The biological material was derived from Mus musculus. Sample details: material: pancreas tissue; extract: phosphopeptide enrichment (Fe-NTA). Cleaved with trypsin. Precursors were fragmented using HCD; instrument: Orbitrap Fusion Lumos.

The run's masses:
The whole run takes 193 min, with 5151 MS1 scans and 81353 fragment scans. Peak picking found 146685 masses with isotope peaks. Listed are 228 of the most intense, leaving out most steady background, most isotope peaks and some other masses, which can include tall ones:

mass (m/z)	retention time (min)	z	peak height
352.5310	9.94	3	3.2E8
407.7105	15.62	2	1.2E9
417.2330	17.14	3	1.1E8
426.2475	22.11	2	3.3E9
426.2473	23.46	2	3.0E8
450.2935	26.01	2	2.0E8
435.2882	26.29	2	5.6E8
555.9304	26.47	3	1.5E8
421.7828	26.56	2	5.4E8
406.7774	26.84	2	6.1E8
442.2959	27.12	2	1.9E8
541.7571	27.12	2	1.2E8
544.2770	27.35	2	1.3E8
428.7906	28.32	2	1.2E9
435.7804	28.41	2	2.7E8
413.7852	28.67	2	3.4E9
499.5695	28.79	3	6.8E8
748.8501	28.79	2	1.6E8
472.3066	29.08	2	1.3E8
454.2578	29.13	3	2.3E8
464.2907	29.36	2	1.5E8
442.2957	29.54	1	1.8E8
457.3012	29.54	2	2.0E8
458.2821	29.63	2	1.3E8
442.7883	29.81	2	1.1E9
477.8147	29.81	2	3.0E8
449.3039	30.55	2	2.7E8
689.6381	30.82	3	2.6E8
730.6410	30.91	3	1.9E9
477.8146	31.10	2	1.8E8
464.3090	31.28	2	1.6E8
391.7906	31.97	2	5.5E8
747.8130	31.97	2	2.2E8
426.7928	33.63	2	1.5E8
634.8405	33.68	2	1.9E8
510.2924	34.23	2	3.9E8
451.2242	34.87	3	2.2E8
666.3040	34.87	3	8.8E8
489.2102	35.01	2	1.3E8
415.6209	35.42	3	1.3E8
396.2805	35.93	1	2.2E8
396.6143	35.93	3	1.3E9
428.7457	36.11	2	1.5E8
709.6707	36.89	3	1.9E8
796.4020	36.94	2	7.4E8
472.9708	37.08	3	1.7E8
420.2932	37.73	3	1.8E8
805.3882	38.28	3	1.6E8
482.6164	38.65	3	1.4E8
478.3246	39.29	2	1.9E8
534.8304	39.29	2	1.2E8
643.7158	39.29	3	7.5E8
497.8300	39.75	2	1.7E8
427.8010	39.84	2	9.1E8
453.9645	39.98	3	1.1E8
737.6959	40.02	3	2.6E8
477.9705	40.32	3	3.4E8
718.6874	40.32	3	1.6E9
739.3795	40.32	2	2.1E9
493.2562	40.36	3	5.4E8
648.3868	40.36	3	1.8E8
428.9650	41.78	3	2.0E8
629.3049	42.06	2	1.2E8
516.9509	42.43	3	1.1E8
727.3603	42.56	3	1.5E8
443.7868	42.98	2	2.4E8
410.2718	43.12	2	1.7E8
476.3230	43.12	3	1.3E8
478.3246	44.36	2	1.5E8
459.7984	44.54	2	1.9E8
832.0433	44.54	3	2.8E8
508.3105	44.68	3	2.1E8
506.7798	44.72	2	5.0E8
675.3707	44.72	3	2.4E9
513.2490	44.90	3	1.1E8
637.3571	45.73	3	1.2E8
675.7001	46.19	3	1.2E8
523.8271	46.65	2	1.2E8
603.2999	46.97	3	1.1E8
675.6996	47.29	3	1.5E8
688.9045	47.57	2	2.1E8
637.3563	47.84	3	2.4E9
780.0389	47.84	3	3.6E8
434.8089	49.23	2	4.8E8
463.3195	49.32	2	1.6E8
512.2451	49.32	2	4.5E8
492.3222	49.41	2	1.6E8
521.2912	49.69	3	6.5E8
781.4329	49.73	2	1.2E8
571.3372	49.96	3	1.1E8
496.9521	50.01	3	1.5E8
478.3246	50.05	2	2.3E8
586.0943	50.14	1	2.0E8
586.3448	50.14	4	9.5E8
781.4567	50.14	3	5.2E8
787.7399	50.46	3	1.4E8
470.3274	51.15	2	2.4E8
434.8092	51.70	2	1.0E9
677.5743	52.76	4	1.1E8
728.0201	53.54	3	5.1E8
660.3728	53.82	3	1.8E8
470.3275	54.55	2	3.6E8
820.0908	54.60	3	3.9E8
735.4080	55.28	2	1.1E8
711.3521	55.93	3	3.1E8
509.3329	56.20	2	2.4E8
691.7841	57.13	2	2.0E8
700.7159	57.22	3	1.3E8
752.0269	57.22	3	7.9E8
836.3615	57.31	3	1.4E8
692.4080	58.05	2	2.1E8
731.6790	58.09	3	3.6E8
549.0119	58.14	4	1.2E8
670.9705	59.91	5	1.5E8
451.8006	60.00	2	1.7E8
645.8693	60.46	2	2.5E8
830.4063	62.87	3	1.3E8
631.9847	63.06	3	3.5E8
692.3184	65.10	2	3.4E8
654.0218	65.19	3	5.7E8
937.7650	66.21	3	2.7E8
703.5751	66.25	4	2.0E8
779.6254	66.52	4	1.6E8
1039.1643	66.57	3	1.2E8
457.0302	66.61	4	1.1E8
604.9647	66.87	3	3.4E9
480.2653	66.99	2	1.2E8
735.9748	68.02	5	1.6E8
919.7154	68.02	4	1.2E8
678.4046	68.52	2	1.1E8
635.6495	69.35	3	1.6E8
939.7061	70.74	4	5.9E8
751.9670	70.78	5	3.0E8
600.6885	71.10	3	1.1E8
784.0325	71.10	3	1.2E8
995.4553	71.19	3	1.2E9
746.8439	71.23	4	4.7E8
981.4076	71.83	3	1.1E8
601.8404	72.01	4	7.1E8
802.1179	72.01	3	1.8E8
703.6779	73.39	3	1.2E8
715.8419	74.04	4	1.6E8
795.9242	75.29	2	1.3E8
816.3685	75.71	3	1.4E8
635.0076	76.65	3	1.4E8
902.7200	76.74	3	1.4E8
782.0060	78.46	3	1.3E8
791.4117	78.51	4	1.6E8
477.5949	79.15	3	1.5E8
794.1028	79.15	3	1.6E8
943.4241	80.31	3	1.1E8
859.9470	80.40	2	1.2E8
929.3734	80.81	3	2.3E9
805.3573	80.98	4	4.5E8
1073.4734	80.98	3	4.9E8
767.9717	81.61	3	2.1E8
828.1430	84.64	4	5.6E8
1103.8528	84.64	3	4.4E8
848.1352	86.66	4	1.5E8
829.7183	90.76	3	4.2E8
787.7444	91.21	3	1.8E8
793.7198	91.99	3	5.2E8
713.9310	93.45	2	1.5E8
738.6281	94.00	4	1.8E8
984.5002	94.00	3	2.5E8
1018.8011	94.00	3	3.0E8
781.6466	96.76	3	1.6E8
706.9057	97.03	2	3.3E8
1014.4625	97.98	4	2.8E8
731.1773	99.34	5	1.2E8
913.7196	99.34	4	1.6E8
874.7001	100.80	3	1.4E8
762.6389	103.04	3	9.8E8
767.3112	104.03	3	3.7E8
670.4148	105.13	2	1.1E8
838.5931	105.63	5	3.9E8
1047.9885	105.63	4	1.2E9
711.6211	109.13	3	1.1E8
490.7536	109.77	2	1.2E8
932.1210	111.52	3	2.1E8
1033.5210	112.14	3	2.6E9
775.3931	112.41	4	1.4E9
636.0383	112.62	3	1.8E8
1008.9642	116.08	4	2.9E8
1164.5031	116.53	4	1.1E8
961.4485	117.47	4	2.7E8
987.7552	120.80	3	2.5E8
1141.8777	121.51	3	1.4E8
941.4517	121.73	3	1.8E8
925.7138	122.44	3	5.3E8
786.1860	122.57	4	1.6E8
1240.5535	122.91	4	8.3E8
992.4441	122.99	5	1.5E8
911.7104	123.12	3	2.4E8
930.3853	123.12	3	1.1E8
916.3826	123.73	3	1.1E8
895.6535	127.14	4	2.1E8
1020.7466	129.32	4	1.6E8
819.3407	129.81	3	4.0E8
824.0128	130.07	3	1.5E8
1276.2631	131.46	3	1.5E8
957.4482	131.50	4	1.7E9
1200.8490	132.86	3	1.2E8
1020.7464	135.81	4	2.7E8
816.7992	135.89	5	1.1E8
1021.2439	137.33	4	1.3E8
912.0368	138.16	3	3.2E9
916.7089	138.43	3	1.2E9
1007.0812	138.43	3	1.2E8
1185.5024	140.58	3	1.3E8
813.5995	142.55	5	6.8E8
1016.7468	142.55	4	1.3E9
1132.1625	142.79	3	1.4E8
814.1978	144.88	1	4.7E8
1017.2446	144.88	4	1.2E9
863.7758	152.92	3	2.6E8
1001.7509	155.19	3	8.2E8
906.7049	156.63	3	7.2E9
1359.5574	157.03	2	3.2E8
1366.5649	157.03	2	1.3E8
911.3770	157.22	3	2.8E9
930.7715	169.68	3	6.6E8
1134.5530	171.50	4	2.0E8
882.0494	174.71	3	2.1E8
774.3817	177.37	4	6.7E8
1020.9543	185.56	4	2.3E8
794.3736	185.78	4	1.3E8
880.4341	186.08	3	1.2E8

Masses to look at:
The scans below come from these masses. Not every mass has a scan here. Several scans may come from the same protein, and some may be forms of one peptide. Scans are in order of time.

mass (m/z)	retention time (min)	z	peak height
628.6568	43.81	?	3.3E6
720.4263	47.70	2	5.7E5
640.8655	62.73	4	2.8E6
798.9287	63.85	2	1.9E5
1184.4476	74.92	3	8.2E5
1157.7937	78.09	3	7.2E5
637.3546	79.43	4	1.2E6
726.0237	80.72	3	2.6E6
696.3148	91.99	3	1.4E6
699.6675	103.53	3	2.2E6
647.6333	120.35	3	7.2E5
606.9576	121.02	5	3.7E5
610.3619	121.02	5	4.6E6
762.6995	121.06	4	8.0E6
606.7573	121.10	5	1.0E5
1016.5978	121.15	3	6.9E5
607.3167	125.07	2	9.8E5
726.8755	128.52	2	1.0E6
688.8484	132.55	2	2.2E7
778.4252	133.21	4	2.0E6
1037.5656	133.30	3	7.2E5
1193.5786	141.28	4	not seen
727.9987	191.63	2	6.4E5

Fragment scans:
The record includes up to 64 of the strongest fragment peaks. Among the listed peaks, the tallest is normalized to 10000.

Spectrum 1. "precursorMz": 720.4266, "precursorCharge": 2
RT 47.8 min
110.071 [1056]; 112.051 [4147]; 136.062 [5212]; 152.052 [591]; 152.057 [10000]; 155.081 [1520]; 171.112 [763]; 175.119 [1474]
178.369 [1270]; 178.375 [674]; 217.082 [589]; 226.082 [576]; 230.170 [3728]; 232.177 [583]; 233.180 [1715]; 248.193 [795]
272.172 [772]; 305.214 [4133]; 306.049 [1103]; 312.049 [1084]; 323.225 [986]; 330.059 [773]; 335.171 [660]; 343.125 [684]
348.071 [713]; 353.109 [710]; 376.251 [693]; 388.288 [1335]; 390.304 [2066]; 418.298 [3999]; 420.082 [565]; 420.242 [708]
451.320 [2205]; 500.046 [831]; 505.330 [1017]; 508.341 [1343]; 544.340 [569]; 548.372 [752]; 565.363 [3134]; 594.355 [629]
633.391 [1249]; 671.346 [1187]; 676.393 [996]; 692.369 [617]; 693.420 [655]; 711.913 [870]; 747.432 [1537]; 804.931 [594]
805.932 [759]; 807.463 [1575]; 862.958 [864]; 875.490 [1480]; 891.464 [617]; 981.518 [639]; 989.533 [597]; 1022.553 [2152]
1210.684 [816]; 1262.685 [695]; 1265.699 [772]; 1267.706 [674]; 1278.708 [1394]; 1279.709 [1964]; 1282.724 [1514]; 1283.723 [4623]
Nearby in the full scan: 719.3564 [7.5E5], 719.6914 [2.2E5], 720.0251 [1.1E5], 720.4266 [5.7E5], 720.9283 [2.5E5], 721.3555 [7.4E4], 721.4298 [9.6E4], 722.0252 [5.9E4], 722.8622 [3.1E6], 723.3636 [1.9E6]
Fragment assignments: 305.214 -> whole tag; 390.304 -> a1; 418.298 -> b1; 451.320 -> y1; 505.330 -> b2; 508.341 -> y2; 565.363 -> y3; 633.391 -> b3; 676.393 -> y4-17; 693.420 -> y4; 711.913 -> precursor-17^2; 747.432 -> b4; 807.463 -> y5; 875.490 -> b5; 989.533 -> b7; 1022.553 -> y7
ID: [+304.2071]-LSQNQGGK[+304.2071]
Estimated confidence: 99%
Not ruled out: n/a
From: Glutathione S-transferase P 1 (Gstp1, P19157) (or a close relative)

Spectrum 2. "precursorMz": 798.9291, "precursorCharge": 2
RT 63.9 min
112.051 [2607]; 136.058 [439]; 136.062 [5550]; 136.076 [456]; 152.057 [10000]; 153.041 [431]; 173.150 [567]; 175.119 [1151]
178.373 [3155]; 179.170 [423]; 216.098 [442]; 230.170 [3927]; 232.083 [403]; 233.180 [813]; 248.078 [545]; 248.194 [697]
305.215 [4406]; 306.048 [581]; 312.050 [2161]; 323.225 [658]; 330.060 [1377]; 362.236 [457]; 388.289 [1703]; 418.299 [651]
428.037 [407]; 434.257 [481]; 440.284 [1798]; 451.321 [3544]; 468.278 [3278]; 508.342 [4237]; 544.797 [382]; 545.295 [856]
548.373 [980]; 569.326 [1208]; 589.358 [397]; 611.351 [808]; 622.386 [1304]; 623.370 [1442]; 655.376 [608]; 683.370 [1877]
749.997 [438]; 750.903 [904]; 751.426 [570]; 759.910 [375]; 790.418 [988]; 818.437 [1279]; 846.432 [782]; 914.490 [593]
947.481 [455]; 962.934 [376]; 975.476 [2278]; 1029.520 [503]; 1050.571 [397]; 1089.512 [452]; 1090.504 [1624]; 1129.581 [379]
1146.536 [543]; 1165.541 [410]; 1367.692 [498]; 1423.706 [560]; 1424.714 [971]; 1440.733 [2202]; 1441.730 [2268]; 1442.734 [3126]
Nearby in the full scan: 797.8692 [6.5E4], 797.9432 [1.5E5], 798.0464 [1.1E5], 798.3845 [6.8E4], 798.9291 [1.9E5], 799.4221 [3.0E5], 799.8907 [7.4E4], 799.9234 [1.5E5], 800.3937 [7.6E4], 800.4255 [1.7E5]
Fragment assignments: 136.076 -> immonium Y; 305.215 -> whole tag; 440.284 -> a1; 451.321 -> y1; 468.278 -> b1; 508.342 -> y2; 569.326 -> b2; 622.386 -> y3; 655.376 -> a3; 683.370 -> b3; 751.426 -> y4; 790.418 -> precursor-17^2; 818.437 -> a4; 846.432 -> b4; 914.490 -> y5; 947.481 -> a5; 975.476 -> b5; 1089.512 -> b6; 1129.581 -> y7; 1146.536 -> b7
ID: [+304.2071]-YTNYENGK[+304.2071]
Estimated confidence: 99%
Not ruled out: n/a
From: Glutathione S-transferase P 1 (Gstp1, P19157)

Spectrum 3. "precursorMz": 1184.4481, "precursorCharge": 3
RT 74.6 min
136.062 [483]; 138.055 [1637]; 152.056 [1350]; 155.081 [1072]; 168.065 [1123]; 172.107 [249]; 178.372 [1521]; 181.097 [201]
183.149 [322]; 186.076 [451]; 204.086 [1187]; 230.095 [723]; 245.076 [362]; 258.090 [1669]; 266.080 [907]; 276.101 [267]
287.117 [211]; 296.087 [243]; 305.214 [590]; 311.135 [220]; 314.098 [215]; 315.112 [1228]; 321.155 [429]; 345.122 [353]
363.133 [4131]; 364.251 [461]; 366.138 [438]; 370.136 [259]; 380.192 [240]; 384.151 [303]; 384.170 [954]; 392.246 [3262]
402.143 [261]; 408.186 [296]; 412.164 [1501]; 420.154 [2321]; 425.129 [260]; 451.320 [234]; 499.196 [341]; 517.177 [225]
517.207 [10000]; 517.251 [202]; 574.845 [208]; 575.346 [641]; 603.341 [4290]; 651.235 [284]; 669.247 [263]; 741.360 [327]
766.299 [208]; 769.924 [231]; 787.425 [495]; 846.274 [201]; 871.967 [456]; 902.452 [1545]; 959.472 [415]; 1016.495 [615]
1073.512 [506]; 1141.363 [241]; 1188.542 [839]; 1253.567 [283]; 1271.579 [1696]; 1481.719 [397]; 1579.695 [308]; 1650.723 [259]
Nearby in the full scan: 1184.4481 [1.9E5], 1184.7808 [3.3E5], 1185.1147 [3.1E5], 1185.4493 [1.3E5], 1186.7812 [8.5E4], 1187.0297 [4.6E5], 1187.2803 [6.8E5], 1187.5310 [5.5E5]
Fragment assignments: 155.081 -> int(PG); 230.095 -> int(PC[+57.0215]-28); 245.076 -> int(DE); 258.090 -> int(PC[+57.0215]); 266.080 -> y2; 305.214 -> whole tag; 315.112 -> int(GPC[+57.0215]); 345.122 -> y3-18; 363.133 -> y3; 364.251 -> a1; 392.246 -> b1; 402.143 -> y4-18; 412.164 -> int(PGPC[+57.0215]); 420.154 -> y4; 499.196 -> y5-18; 517.207 -> y5; 575.346 -> a3; 603.341 -> b3; 787.425 -> b5; 902.452 -> b6; 959.472 -> b7; 1016.495 -> b8; 1073.512 -> b9; 1188.542 -> b10; 1271.579 -> b11-98; 1481.719 -> b13-98; 1579.695 -> b13; 1650.723 -> b14
ID: [+304.2071]-SPNPSDGGGDT[+79.9663]PLAQS[+79.9663]DEEDGDDGGAEPGPC[+57.0215]S
Estimated confidence: 90%
Not ruled out: n/a
From: Dysbindin domain-containing protein 2 (Dbndd2, Q9CRD4)

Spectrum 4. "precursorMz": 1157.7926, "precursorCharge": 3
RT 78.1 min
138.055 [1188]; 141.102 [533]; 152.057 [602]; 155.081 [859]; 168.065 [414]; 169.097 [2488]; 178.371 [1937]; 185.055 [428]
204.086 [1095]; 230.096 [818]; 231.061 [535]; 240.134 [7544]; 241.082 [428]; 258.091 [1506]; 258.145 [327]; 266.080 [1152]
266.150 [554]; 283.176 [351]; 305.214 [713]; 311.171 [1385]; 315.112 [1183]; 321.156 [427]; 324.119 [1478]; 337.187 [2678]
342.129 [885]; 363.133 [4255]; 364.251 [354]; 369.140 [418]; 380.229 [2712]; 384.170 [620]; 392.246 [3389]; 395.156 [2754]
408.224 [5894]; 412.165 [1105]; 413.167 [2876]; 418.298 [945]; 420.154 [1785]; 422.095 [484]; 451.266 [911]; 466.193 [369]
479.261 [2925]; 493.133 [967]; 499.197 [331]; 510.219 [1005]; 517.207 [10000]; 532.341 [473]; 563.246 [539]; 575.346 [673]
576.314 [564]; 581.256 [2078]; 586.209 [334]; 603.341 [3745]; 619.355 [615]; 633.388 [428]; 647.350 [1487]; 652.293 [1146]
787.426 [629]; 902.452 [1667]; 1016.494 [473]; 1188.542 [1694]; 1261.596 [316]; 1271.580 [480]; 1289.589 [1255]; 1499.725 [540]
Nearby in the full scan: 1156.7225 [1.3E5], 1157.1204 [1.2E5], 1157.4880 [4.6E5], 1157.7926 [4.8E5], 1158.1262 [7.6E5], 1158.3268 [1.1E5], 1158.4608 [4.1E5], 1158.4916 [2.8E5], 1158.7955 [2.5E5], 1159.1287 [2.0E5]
Relative to scan 3, the neutral mass is about 79.97 Da lighter. Shared peaks include that scan's b5, b6, b8, b10, y2, y3, y4 and y5. Shifted by that mass: scan 3's b13 to 1499.725.
Fragment assignments: 266.080 -> y2; 305.214 -> whole tag; 315.112 -> int(GPC[+57.0215]); 363.133 -> y3; 364.251 -> a1; 392.246 -> b1; 412.165 -> int(PGPC[+57.0215]); 420.154 -> y4; 499.197 -> y5-18; 517.207 -> y5; 575.346 -> a3; 603.341 -> b3; 787.426 -> b5; 902.452 -> b6; 1016.494 -> b8; 1188.542 -> b10; 1261.596 -> a11; 1271.580 -> b11-18; 1289.589 -> b11; 1499.725 -> b13
ID: [+304.2071]-SPNPSDGGGDTPLAQS[+79.9663]DEEDGDDGGAEPGPC[+57.0215]S
Estimated confidence: 90%
Not ruled out: n/a
From: Dysbindin domain-containing protein 2 (Dbndd2, Q9CRD4)

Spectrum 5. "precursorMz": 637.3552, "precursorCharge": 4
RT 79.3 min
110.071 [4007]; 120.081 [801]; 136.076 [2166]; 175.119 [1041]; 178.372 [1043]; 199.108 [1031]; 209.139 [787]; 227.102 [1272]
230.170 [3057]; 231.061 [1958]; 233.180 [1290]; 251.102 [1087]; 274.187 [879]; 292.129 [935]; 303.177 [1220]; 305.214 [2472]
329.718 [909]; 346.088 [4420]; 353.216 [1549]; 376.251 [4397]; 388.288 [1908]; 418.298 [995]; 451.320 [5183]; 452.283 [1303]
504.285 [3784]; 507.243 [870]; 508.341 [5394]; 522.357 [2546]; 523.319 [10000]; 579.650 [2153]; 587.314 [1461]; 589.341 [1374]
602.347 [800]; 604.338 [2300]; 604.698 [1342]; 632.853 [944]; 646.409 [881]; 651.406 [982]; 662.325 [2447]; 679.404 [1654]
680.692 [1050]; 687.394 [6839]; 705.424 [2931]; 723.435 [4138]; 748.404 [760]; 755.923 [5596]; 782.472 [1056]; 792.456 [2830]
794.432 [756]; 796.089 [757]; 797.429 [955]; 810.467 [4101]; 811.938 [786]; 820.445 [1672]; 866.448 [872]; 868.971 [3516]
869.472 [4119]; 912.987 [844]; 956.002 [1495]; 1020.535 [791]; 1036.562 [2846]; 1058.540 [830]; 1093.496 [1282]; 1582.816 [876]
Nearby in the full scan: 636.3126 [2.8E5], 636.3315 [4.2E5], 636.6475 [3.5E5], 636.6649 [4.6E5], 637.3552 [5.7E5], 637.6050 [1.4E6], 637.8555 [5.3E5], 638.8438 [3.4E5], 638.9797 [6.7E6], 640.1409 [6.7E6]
Fragment assignments: 110.071 -> immonium H; 120.081 -> immonium F; 199.108 -> int(PE-28); 227.102 -> int(PE); 305.214 -> whole tag; 376.251 -> b1; 451.320 -> y1; 504.285 -> y11^3; 508.341 -> y2; 523.319 -> b2; 579.650 -> y13^3; 587.314 -> b8^2; 632.853 -> precursor-18^4; 679.404 -> y4; 687.394 -> y10^2; 705.424 -> b4-18; 723.435 -> b4; 755.923 -> y11^2; 782.472 -> a5; 792.456 -> b5-18; 794.432 -> y5; 810.467 -> b5; 811.938 -> b12-17^2; 820.445 -> b12^2; 868.971 -> y13^2; 869.472 -> y13^2+i; 956.002 -> y15^2; 1036.562 -> b7
ID: [+304.2071]-AFLSSPEHVNRPIN[+0.9840]GNGK[+304.2071]
Estimated confidence: 95%
Not ruled out: n/a
From: Glutathione S-transferase P 1 (Gstp1, P19157) (or a close relative)

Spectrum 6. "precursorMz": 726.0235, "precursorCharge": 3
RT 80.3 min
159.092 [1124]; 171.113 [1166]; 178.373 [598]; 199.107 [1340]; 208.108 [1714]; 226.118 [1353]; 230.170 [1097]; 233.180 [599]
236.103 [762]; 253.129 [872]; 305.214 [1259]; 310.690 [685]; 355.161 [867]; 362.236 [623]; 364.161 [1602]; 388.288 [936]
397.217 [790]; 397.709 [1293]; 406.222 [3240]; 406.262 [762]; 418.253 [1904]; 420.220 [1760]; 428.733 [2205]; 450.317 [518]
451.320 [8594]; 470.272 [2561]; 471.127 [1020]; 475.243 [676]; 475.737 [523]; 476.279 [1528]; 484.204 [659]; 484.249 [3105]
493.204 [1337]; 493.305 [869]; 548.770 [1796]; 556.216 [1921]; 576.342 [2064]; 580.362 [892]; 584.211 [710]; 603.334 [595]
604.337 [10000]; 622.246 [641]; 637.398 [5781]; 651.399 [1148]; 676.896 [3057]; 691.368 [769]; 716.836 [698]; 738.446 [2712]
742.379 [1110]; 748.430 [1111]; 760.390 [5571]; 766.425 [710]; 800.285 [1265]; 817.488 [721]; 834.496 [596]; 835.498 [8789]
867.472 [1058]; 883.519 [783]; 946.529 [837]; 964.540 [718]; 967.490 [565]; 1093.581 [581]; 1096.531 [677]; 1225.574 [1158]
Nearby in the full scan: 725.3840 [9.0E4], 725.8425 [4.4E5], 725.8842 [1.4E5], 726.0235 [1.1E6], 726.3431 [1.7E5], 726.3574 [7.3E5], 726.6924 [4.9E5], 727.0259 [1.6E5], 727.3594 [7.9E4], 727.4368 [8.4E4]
Fragment assignments: 159.092 -> immonium W; 171.113 -> int(PT-28); 199.107 -> int(PT); 226.118 -> int(PQ); 305.214 -> whole tag; 310.690 -> y2-17^2; 355.161 -> int(PQE); 362.236 -> b1; 418.253 -> y4^2; 451.320 -> y1; 476.279 -> b3; 484.204 -> int(PQEE); 576.342 -> a4; 604.337 -> b4; 637.398 -> y2; 691.368 -> b5; 738.446 -> y3; 760.390 -> b6-98; 817.488 -> y4-18; 835.498 -> y4; 946.529 -> y5-18; 964.540 -> y5; 1093.581 -> y6
ID: [+304.2071]-GGGQSS[+79.9663]PQEEPTWK[+304.2071]
Estimated confidence: 98%
Not ruled out: n/a
From: Pre-mRNA-splicing factor CWC22 homolog (Cwc22, Q8C5N3)

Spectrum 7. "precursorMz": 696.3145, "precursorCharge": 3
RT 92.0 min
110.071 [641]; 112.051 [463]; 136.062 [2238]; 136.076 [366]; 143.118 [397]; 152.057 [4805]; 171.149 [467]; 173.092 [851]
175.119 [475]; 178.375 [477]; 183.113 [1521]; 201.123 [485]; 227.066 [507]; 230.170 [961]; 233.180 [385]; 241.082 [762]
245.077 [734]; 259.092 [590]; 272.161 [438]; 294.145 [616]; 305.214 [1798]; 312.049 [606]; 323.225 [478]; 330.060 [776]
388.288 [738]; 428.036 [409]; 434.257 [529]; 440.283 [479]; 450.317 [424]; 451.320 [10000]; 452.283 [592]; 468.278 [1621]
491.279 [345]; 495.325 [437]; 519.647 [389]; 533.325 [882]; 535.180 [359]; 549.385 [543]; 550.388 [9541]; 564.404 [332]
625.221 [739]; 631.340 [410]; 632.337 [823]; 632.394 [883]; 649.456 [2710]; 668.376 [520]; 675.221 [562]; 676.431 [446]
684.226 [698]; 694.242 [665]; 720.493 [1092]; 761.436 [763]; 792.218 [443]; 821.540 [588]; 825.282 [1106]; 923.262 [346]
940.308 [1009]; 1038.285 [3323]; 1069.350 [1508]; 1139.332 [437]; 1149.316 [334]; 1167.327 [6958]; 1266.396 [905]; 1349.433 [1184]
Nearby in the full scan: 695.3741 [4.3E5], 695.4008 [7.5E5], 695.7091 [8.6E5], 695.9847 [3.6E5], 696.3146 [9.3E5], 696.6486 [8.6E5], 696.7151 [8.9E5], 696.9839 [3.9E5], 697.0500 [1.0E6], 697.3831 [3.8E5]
Fragment assignments: 110.071 -> immonium H; 173.092 -> int(TA); 183.113 -> int(VT-18); 201.123 -> int(VT); 227.066 -> b2-18; 245.077 -> b2; 272.161 -> int(VTA); 305.214 -> whole tag; 451.320 -> y1; 519.647 -> b8^2; 535.180 -> b9-98^2; 550.388 -> y2; 625.221 -> b5; 649.456 -> y3; 675.221 -> b11-18^2; 684.226 -> b11^2; 694.242 -> b6-98; 720.493 -> y4; 792.218 -> b6; 821.540 -> y5; 825.282 -> b7-98; 923.262 -> b7; 940.308 -> b8-98; 1038.285 -> b8; 1069.350 -> b9-98; 1139.332 -> a9; 1149.316 -> b9-18; 1167.327 -> b9; 1266.396 -> b10; 1349.433 -> b11-18
ID: [+42.0106]-SDQDHS[+79.9663]MDEVTAVVK[+304.2071]
Estimated confidence: 95%
Not ruled out: n/a
From: Transcription factor Sp1 (Sp1, O89090)

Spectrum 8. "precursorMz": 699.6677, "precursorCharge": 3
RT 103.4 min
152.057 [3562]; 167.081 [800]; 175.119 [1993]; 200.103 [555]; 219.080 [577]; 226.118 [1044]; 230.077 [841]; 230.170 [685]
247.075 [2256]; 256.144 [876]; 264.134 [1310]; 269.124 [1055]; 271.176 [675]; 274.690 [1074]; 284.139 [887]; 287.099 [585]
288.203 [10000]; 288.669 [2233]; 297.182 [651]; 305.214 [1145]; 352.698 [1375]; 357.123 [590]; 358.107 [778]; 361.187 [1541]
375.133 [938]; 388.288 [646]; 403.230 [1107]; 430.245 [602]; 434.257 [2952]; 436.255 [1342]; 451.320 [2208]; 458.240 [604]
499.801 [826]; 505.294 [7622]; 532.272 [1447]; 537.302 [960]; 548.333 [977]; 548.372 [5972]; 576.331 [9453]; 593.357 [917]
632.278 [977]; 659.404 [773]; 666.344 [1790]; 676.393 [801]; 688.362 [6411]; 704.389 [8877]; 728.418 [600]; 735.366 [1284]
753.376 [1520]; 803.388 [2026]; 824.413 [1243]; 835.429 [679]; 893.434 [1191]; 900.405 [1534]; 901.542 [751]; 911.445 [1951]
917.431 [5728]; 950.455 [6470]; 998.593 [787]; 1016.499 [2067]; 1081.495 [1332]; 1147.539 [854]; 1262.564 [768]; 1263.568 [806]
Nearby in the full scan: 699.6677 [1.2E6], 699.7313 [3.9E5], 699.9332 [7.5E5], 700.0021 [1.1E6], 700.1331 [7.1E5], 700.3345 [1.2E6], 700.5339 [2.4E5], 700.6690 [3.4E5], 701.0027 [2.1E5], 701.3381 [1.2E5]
Fragment assignments: 175.119 -> y1; 200.103 -> int(AQ); 219.080 -> int(MD-28); 230.077 -> int(ND); 247.075 -> int(MD); 271.176 -> y2-17; 287.099 -> int(NDG); 288.203 -> y2; 305.214 -> whole tag; 375.133 -> int(QMD); 403.230 -> y3; 434.257 -> b1; 505.294 -> b2; 532.272 -> y4; 548.333 -> a3; 576.331 -> b3; 676.393 -> a4; 688.362 -> y6; 704.389 -> b4; 803.388 -> y7; 835.429 -> b5; 900.405 -> y8-17; 917.431 -> y8; 950.455 -> b6; 1016.499 -> y9; 1081.495 -> b7; 1147.539 -> y10; 1262.564 -> y11; 1263.568 -> y11+i
ID: [+304.2071]-EAAQMDMVNDGVEDLR
Estimated confidence: 99%
Not ruled out: n/a
From: Glutathione S-transferase P 1 (Gstp1, P19157)

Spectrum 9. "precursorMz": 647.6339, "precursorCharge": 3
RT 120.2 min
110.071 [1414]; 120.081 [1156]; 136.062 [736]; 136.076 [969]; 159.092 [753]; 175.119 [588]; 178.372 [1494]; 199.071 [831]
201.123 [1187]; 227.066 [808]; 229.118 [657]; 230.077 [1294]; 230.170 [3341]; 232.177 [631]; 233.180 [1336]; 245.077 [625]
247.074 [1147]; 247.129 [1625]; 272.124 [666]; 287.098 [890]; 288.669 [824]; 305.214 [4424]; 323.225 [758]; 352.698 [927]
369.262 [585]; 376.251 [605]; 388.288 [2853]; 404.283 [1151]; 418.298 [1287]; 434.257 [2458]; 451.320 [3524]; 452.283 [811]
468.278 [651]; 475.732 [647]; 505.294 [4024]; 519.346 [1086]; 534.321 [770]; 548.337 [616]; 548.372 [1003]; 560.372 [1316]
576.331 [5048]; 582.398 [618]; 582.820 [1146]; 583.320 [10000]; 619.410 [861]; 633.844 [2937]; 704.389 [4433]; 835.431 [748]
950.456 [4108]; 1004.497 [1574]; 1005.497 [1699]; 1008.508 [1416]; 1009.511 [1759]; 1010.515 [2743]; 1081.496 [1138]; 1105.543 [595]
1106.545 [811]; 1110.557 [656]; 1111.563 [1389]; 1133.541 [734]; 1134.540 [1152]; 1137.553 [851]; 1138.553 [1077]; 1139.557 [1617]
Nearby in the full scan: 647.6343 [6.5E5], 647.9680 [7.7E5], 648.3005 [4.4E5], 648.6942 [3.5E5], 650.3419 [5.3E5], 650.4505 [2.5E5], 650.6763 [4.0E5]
Against scan 8, the neutral mass is about 156.10 Da lighter. Shared peaks include that scan's b1, b2, b3, b4, b5, b6 and b7. Moved by the same mass: scan 8's y3 to 247.129 (y2 here).
Fragment assignments: 229.118 -> y2-18; 247.129 -> y2; 272.124 -> int(DGV); 287.098 -> int(NDG); 305.214 -> whole tag; 434.257 -> b1; 505.294 -> b2; 548.337 -> a3; 576.331 -> b3; 704.389 -> b4; 835.431 -> b5; 950.456 -> b6; 1081.496 -> b7
ID: [+304.2071]-EAAQMDMVNDGVEDL
Estimated confidence: 99%
Not ruled out: n/a
From: Glutathione S-transferase P 1 (Gstp1, P19157)

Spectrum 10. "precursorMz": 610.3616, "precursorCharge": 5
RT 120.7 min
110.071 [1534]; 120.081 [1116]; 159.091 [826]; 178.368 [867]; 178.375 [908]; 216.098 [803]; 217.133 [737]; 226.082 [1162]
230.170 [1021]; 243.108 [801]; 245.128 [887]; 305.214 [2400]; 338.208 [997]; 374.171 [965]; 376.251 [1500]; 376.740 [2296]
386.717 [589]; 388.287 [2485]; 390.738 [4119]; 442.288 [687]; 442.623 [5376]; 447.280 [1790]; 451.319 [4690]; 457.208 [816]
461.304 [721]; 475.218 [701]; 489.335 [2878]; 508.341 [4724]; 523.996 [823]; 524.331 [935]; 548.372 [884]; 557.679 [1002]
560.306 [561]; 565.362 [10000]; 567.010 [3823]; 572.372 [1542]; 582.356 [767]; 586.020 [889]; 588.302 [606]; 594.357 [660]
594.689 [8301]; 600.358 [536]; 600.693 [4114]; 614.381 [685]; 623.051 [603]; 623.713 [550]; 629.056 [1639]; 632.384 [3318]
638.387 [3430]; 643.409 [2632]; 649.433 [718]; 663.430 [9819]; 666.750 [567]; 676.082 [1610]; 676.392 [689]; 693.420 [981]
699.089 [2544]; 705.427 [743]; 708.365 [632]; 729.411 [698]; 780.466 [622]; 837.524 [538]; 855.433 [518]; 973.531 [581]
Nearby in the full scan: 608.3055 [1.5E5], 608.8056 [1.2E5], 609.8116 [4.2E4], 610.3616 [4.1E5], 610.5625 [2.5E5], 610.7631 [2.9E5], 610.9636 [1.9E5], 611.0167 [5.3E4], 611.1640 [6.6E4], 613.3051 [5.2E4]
Relative to scan 1, this peptide measures about 1607.93 Da heavier. The peaks in common include scan 1's y1, y2, y3 and y4.
Fragment assignments: 110.071 -> immonium H; 120.081 -> immonium F; 216.098 -> int(SQ); 217.133 -> int(PF-28); 243.108 -> int(QN); 245.128 -> int(PF); 305.214 -> whole tag; 374.171 -> int(PFE); 376.251 -> b1; 390.738 -> b5^2; 442.623 -> b7^3; 447.280 -> b6^2; 451.319 -> y1; 475.218 -> int(PFET); 489.335 -> b2; 508.341 -> y2; 523.996 -> b9^3; 524.331 -> b9^3+i; 565.362 -> y3; 567.010 -> b10^3; 588.302 -> int(PFETL); 600.693 -> b11^3; 638.387 -> b12^3; 643.409 -> b4; 663.430 -> b7^2; 676.082 -> b13^3; 676.392 -> y4-17; 693.420 -> y4; 780.466 -> b5; 837.524 -> int(PGHLK[+304.2071])
ID: [+304.2071]-ALPGHLK[+304.2071]PFETLLSQNQGGK[+304.2071]
Estimated confidence: 99%
Not ruled out: n/a
From: Glutathione S-transferase P 1 (Gstp1, P19157) (or a close relative)

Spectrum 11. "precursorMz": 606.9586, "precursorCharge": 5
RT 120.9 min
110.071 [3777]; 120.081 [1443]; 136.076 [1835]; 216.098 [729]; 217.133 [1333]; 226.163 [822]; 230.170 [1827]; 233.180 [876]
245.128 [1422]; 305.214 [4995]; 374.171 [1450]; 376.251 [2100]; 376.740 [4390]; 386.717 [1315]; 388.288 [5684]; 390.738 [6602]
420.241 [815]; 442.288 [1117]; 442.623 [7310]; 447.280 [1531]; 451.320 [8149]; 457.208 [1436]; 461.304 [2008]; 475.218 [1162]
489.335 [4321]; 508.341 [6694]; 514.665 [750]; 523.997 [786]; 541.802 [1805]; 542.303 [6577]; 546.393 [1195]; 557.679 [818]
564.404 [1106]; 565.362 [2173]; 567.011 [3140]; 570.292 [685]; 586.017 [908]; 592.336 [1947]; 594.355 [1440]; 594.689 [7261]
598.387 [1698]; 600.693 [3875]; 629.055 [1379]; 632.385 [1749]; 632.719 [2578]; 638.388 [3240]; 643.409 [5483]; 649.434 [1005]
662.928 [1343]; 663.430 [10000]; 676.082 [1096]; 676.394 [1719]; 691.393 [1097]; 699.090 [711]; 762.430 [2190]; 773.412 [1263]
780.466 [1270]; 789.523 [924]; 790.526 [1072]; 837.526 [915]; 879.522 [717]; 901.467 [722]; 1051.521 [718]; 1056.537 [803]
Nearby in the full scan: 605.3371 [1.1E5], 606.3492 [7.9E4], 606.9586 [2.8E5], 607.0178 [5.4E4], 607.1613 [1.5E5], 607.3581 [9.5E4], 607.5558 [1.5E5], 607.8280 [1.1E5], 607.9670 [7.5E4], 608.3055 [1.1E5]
Fragment assignments: 110.071 -> immonium H; 120.081 -> immonium F; 216.098 -> int(SQ); 217.133 -> int(PF-28); 226.163 -> y1^2; 245.128 -> int(PF); 305.214 -> whole tag; 374.171 -> int(PFE); 376.251 -> b1; 390.738 -> b5^2; 442.623 -> b7^3; 447.280 -> b6^2; 451.320 -> y1; 475.218 -> int(PFET); 489.335 -> b2; 508.341 -> y2; 523.997 -> b9^3; 546.393 -> int(LK[+304.2071]); 565.362 -> y3; 567.011 -> b10^3; 600.693 -> b11^3; 638.388 -> b12^3; 643.409 -> b4; 663.430 -> b7^2; 676.082 -> b13^3; 676.394 -> y4-17; 773.412 -> y5-17; 780.466 -> b5; 837.526 -> int(PGHLK[+304.2071]); 901.467 -> y6-17
ID: [+304.2071]-ALPGHLK[+304.2071]PFETLLSQN[-17.0265]QGGK[+304.2071]
Estimated confidence: 40%
Not ruled out: [+304.2071]-ALPGHLK[+304.2071]PFETLLSQNQ[-17.0265]GGK[+304.2071] [30%]
The site of the modification is ambiguous.
From: Glutathione S-transferase P 1 (Gstp1, P19157) (or a close relative), if the peptide is right

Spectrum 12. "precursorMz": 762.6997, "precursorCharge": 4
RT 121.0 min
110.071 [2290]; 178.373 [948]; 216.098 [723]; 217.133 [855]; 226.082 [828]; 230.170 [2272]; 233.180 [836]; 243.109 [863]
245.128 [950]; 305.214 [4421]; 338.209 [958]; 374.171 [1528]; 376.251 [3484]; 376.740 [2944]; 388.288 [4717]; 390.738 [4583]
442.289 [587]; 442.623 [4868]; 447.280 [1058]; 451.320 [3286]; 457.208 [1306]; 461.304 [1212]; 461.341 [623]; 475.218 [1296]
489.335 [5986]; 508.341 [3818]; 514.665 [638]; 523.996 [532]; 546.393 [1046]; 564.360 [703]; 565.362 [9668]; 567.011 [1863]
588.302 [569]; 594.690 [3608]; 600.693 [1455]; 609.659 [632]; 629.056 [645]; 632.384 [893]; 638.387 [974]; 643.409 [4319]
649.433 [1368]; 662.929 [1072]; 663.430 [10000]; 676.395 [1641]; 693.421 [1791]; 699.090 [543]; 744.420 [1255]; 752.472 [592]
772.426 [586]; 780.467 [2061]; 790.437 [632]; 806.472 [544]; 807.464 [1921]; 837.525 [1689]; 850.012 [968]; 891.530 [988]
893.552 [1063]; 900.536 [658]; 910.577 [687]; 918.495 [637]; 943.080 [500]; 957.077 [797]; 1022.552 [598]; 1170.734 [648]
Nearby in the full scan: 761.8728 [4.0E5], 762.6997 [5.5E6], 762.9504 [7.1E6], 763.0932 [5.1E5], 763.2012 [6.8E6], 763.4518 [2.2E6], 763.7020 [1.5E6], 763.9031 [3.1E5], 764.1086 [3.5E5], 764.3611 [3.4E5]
The same neutral mass as scan 10, in a different charge state and at about the same time. Recurring here: scan 10's b9^3, b10^3, b11^3, b12^3, y1, y2, y3 and y4.
Fragment assignments: 110.071 -> immonium H; 216.098 -> int(SQ); 217.133 -> int(PF-28); 243.109 -> int(QN); 245.128 -> int(PF); 305.214 -> whole tag; 374.171 -> int(PFE); 376.251 -> b1; 390.738 -> b5^2; 442.623 -> b7^3; 447.280 -> b6^2; 451.320 -> y1; 461.341 -> a2; 475.218 -> int(PFET); 489.335 -> b2; 508.341 -> y2; 523.996 -> b9^3; 546.393 -> int(LK[+304.2071]); 565.362 -> y3; 567.011 -> b10^3; 588.302 -> int(PFETL); 600.693 -> b11^3; 638.387 -> b12^3; 643.409 -> b4; 663.430 -> b7^2; 676.395 -> y4-17; 693.421 -> y4; 752.472 -> a5; 780.467 -> b5; 790.437 -> y5-17; 806.472 -> int(K[+304.2071]PFE); 807.464 -> y5; 837.525 -> int(PGHLK[+304.2071]); 850.012 -> b10^2; 893.552 -> b6; 900.536 -> b11^2; 918.495 -> y6-17; 957.077 -> b12^2; 1022.552 -> y7
ID: [+304.2071]-ALPGHLK[+304.2071]PFETLLSQNQGGK[+304.2071]
Estimated confidence: 99%
Not ruled out: n/a
From: Glutathione S-transferase P 1 (Gstp1, P19157) (or a close relative)

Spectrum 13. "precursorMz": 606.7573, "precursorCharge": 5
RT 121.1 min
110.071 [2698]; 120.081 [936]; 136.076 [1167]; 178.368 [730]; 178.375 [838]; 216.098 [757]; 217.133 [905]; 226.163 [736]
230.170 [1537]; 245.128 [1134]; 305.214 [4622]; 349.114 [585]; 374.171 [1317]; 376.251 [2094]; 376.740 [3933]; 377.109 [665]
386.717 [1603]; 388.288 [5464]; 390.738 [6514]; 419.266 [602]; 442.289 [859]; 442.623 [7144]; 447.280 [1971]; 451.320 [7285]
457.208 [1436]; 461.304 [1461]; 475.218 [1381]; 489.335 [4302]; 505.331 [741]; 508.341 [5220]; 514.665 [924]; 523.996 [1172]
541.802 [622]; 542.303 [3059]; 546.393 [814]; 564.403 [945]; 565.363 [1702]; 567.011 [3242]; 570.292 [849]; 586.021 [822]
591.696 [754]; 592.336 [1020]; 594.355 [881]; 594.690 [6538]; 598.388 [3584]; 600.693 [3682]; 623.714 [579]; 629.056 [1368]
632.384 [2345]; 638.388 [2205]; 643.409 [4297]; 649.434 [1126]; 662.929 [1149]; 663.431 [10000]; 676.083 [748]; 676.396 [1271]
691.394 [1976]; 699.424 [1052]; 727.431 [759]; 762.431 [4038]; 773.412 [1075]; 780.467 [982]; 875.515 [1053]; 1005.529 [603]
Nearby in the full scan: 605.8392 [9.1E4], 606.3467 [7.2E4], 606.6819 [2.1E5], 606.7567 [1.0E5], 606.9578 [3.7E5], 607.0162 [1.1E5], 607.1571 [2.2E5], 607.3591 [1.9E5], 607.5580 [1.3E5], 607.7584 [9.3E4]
Fragment assignments: none made
ID: no confident match

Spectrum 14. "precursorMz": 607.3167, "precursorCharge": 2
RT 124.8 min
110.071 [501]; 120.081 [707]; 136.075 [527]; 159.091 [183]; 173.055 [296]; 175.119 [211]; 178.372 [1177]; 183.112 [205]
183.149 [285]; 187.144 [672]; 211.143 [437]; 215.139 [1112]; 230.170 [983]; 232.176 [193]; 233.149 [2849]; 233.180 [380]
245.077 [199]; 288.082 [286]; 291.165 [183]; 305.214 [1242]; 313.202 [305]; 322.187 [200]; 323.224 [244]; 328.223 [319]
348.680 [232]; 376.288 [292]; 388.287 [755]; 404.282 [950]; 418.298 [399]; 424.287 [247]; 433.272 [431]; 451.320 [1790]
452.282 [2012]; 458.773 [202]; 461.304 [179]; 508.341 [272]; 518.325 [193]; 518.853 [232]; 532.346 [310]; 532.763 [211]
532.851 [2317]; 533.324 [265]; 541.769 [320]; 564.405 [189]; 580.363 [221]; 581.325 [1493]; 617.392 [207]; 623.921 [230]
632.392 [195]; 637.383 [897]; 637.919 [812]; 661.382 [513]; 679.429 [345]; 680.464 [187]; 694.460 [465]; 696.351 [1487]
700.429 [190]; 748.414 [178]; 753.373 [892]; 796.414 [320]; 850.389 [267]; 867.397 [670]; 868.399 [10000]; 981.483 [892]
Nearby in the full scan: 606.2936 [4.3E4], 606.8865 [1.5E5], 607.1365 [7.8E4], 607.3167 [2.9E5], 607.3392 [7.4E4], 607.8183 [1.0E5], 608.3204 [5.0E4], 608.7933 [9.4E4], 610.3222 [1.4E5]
Fragment assignments: 120.081 -> immonium F; 173.055 -> int(DG); 215.139 -> y2-18; 233.149 -> y2; 245.077 -> int(ED); 288.082 -> int(DGD); 305.214 -> whole tag; 328.223 -> y3-18; 424.287 -> a1; 452.282 -> b1; 581.325 -> b2; 696.351 -> b3; 753.373 -> b4; 850.389 -> b5-18; 868.399 -> b5; 981.483 -> b6
ID: [+304.2071]-FEDGDLTL
Estimated confidence: 99%
Not ruled out: n/a
From: Glutathione S-transferase P 1 (Gstp1, P19157) (or a close relative)

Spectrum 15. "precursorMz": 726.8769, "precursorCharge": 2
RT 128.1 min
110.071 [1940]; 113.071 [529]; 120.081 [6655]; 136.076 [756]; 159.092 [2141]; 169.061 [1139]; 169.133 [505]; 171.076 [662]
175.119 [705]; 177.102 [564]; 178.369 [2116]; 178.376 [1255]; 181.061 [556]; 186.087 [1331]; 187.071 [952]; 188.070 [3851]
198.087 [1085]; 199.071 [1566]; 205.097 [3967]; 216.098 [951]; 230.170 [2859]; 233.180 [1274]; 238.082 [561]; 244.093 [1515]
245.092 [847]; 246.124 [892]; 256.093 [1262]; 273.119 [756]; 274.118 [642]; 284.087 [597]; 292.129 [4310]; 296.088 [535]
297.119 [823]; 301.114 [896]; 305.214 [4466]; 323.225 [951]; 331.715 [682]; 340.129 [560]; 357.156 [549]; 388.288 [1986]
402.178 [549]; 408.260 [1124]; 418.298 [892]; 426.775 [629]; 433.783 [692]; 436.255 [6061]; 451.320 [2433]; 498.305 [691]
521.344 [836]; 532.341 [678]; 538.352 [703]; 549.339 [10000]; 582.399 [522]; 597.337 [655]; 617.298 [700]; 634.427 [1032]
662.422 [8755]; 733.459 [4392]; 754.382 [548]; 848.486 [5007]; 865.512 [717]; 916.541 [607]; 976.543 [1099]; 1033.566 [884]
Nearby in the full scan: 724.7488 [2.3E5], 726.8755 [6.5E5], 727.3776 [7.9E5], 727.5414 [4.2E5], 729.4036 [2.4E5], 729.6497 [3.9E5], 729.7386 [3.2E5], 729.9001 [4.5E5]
Fragment assignments: 159.092 -> immonium W; 186.087 -> int(QG); 187.071 -> int(AD); 198.087 -> int(QS-18); 205.097 -> y1; 216.098 -> int(QS); 244.093 -> int(DQ); 273.119 -> int(GQS); 274.118 -> y2-18; 292.129 -> y2; 301.114 -> int(DQG); 305.214 -> whole tag; 402.178 -> y3-18; 408.260 -> a1; 436.255 -> b1; 521.344 -> a2; 549.339 -> b2; 634.427 -> a3; 662.422 -> b3; 733.459 -> b4; 848.486 -> b5; 976.543 -> b6; 1033.566 -> b7
ID: [+304.2071]-MLLADQGQSW
Estimated confidence: 99%
Not ruled out: n/a
From: Glutathione S-transferase P 1 (Gstp1, P19157) (or a close relative)

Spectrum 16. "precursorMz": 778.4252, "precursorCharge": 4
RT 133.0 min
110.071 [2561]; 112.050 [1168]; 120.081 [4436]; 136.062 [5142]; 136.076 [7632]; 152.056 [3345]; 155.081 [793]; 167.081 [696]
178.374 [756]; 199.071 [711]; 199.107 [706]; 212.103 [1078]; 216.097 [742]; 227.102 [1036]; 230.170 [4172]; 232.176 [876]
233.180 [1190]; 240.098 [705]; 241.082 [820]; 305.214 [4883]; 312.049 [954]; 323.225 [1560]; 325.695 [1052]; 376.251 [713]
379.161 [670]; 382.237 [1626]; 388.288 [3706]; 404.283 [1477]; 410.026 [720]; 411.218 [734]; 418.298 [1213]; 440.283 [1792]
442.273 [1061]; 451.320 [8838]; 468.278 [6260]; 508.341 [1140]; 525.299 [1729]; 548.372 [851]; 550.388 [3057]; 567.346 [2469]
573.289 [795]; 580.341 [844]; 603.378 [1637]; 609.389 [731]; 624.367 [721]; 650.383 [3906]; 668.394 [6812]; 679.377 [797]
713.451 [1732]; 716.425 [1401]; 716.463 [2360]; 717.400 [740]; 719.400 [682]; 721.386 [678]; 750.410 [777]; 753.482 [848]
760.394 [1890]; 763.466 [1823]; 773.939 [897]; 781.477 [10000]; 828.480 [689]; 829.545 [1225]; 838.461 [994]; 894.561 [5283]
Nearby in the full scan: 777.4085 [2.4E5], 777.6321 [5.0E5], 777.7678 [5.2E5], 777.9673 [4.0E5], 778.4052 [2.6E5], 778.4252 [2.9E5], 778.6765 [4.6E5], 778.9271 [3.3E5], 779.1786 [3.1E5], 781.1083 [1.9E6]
Fragment assignments: 136.076 -> immonium Y; 216.097 -> int(TN); 305.214 -> whole tag; 379.161 -> int(YTN); 440.283 -> a1; 451.320 -> y1; 468.278 -> b1; 550.388 -> y2; 567.346 -> b2; 650.383 -> b3-18; 668.394 -> b3; 713.451 -> y3; 716.425 -> y7^2; 719.400 -> int(N[+0.9840]GK[+304.2071]N); 753.482 -> a4; 763.466 -> b4-18; 773.939 -> y8^2; 781.477 -> b4; 828.480 -> y4; 838.461 -> y9^2; 894.561 -> b5
ID: [+304.2071]-YVTLIYTNYEN[+0.9840]GK[+304.2071]NDYVK[+304.2071]
Estimated confidence: 98%
Not ruled out: n/a
From: Glutathione S-transferase P 1 (Gstp1, P19157)

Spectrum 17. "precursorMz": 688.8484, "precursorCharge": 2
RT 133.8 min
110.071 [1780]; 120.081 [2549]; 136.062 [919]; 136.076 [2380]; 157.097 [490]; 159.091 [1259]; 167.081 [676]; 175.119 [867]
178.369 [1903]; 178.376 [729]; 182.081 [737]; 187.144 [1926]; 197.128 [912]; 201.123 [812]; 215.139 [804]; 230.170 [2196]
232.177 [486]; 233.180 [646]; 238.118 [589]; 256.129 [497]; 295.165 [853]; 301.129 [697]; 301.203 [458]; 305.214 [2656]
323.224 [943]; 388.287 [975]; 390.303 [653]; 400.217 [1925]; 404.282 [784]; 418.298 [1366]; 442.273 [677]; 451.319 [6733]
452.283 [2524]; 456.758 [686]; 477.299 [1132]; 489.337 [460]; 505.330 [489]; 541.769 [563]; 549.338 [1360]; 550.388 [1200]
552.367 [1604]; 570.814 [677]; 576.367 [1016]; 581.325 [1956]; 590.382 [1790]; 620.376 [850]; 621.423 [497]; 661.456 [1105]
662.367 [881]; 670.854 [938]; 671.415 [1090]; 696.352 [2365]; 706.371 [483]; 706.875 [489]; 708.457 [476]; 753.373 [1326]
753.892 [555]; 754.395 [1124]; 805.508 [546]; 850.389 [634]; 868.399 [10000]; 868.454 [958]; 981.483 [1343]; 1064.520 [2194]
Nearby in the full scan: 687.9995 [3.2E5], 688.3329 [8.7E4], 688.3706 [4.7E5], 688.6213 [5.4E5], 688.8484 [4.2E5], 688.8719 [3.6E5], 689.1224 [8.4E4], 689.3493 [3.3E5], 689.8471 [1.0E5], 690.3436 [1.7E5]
Compared with scan 14, this peptide measures about 163.06 Da heavier. The peaks in common include scan 14's b1, b2, b3, b4, b5 and b6.
Fragment assignments: 120.081 -> immonium F; 136.076 -> immonium Y; 182.081 -> y1; 295.165 -> y2; 305.214 -> whole tag; 452.283 -> b1; 581.325 -> b2; 696.352 -> b3; 753.373 -> b4; 850.389 -> b5-18; 868.399 -> b5; 981.483 -> b6; 1064.520 -> b7-18
ID: [+304.2071]-FEDGDLTLY
Estimated confidence: 99%
Not ruled out: n/a
From: Glutathione S-transferase P 1 (Gstp1, P19157) (or a close relative)

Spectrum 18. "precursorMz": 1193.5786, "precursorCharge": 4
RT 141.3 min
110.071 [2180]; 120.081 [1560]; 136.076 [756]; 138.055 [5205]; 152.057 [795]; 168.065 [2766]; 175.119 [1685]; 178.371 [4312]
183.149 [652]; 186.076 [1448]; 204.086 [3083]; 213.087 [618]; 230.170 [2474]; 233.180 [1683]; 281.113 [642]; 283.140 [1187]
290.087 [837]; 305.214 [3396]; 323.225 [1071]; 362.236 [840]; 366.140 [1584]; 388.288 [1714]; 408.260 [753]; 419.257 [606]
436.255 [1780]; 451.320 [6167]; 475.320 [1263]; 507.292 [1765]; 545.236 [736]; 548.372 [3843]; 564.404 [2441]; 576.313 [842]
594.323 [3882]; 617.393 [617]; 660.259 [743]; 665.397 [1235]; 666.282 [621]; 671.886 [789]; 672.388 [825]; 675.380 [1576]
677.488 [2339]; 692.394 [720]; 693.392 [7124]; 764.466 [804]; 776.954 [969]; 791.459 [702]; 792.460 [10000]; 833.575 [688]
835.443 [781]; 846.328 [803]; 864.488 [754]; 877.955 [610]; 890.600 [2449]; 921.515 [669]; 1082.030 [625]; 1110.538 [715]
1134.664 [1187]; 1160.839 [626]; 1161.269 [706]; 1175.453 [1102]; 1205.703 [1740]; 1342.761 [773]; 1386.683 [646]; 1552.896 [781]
Fragment assignments: 110.071 -> immonium H; 120.081 -> immonium F; 283.140 -> int(PGQ); 305.214 -> whole tag; 408.260 -> a1; 436.255 -> b1; 451.320 -> y1; 507.292 -> b2; 545.236 -> int(PGQFD); 564.404 -> y2; 576.313 -> b3-18; 594.323 -> b3; 660.259 -> int(PGQFDD); 665.397 -> a4; 671.886 -> y10^2; 672.388 -> y10^2+i; 675.380 -> b4-18; 677.488 -> y3; 693.392 -> b4; 764.466 -> a5; 776.954 -> y12^2; 792.460 -> b5; 833.575 -> y5; 890.600 -> y6; 1134.664 -> y8; 1205.703 -> y9; 1342.761 -> y10; 1552.896 -> y12
ID: [+304.2071]-MASVVPGQFDDADS[+79.9663]S[+79.9663]DSENK[+304.2071]ELQPIHAEDGGVLLK[+304.2071]
Estimated confidence: 30%
Not ruled out: [+304.2071]-MASVVPGQFDDADS[+79.9663]SDS[+79.9663]ENK[+304.2071]ELQPIHAEDGGVLLK[+304.2071] [30%]; [+304.2071]-MASVVPGQFDDADSS[+79.9663]DS[+79.9663]ENK[+304.2071]ELQPIHAEDGGVLLK[+304.2071] [25%]
The site of the modification is ambiguous.
From: Serine/threonine-protein kinase RIO1 (Riok1, Q922Q2)

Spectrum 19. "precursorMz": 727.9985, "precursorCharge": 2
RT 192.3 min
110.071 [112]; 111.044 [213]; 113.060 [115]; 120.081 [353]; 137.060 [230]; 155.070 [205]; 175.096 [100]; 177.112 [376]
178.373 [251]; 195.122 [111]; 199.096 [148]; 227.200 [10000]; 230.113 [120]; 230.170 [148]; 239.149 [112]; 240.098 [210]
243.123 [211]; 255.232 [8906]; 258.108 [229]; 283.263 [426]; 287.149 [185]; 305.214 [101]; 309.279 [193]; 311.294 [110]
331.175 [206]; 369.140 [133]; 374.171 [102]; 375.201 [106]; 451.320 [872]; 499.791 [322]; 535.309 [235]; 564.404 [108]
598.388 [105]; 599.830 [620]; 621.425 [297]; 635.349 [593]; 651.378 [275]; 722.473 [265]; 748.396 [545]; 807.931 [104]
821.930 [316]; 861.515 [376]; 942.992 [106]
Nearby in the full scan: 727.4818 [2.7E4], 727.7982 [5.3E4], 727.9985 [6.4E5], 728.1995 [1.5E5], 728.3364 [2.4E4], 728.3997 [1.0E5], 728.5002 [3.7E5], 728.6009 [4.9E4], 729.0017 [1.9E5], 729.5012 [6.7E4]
Fragment assignments: none made
ID: no confident match

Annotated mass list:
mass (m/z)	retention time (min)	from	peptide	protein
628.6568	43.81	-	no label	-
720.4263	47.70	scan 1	[+304.2071]-LSQNQGGK[+304.2071]	Gstp1 (or a close relative)
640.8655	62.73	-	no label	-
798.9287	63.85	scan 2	[+304.2071]-YTNYENGK[+304.2071]	Gstp1
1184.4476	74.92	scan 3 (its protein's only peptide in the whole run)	[+304.2071]-SPNPSDGGGDT[+79.9663]PLAQS[+79.9663]DEEDGDDGGAEPGPC[+57.0215]S	Dbndd2 (rests on one peptide)
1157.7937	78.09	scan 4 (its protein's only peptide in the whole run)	[+304.2071]-SPNPSDGGGDTPLAQS[+79.9663]DEEDGDDGGAEPGPC[+57.0215]S	Dbndd2 (rests on one peptide)
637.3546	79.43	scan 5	[+304.2071]-AFLSSPEHVNRPIN[+0.9840]GNGK[+304.2071]	Gstp1 (or a close relative)
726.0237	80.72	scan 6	[+304.2071]-GGGQSS[+79.9663]PQEEPTWK[+304.2071]	Cwc22
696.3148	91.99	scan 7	[+42.0106]-SDQDHS[+79.9663]MDEVTAVVK[+304.2071]	Sp1
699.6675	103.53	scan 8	[+304.2071]-EAAQMDMVNDGVEDLR	Gstp1
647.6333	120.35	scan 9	[+304.2071]-EAAQMDMVNDGVEDL	Gstp1
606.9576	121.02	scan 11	[+304.2071]-ALPGHLK[+304.2071]PFETLLSQN[-17.0265]QGGK[+304.2071] (only a guess)	Gstp1 (or a close relative), if the peptide is right
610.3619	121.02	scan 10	[+304.2071]-ALPGHLK[+304.2071]PFETLLSQNQGGK[+304.2071]	Gstp1 (or a close relative)
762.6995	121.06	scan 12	[+304.2071]-ALPGHLK[+304.2071]PFETLLSQNQGGK[+304.2071]	Gstp1 (or a close relative)
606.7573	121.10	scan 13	no label	-
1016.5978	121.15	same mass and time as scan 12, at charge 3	[+304.2071]-ALPGHLK[+304.2071]PFETLLSQNQGGK[+304.2071]	Gstp1 (or a close relative)
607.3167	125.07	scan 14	[+304.2071]-FEDGDLTL	Gstp1 (or a close relative)
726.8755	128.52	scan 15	[+304.2071]-MLLADQGQSW	Gstp1 (or a close relative)
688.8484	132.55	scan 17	[+304.2071]-FEDGDLTLY	Gstp1 (or a close relative)
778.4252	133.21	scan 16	[+304.2071]-YVTLIYTNYEN[+0.9840]GK[+304.2071]NDYVK[+304.2071]	Gstp1
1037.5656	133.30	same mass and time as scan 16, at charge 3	[+304.2071]-YVTLIYTNYEN[+0.9840]GK[+304.2071]NDYVK[+304.2071]	Gstp1
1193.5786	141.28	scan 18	[+304.2071]-MASVVPGQFDDADS[+79.9663]S[+79.9663]DSENK[+304.2071]ELQPIHAEDGGVLLK[+304.2071] (site uncertain)	Riok1
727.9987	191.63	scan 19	no label	-

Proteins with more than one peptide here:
- Scans 1, 2, 5, 8, 9, 10, 12, 14, 15, 16 and 17: 10 peptides of Glutathione S-transferase P 1 (Gstp1, P19157). These scans cover residues 20-29, 56-64, 86-101, 104-141 and 192-209 of its 210 residues. 6 of the peptides could also come from a close relative. Scan 11 may belong here too.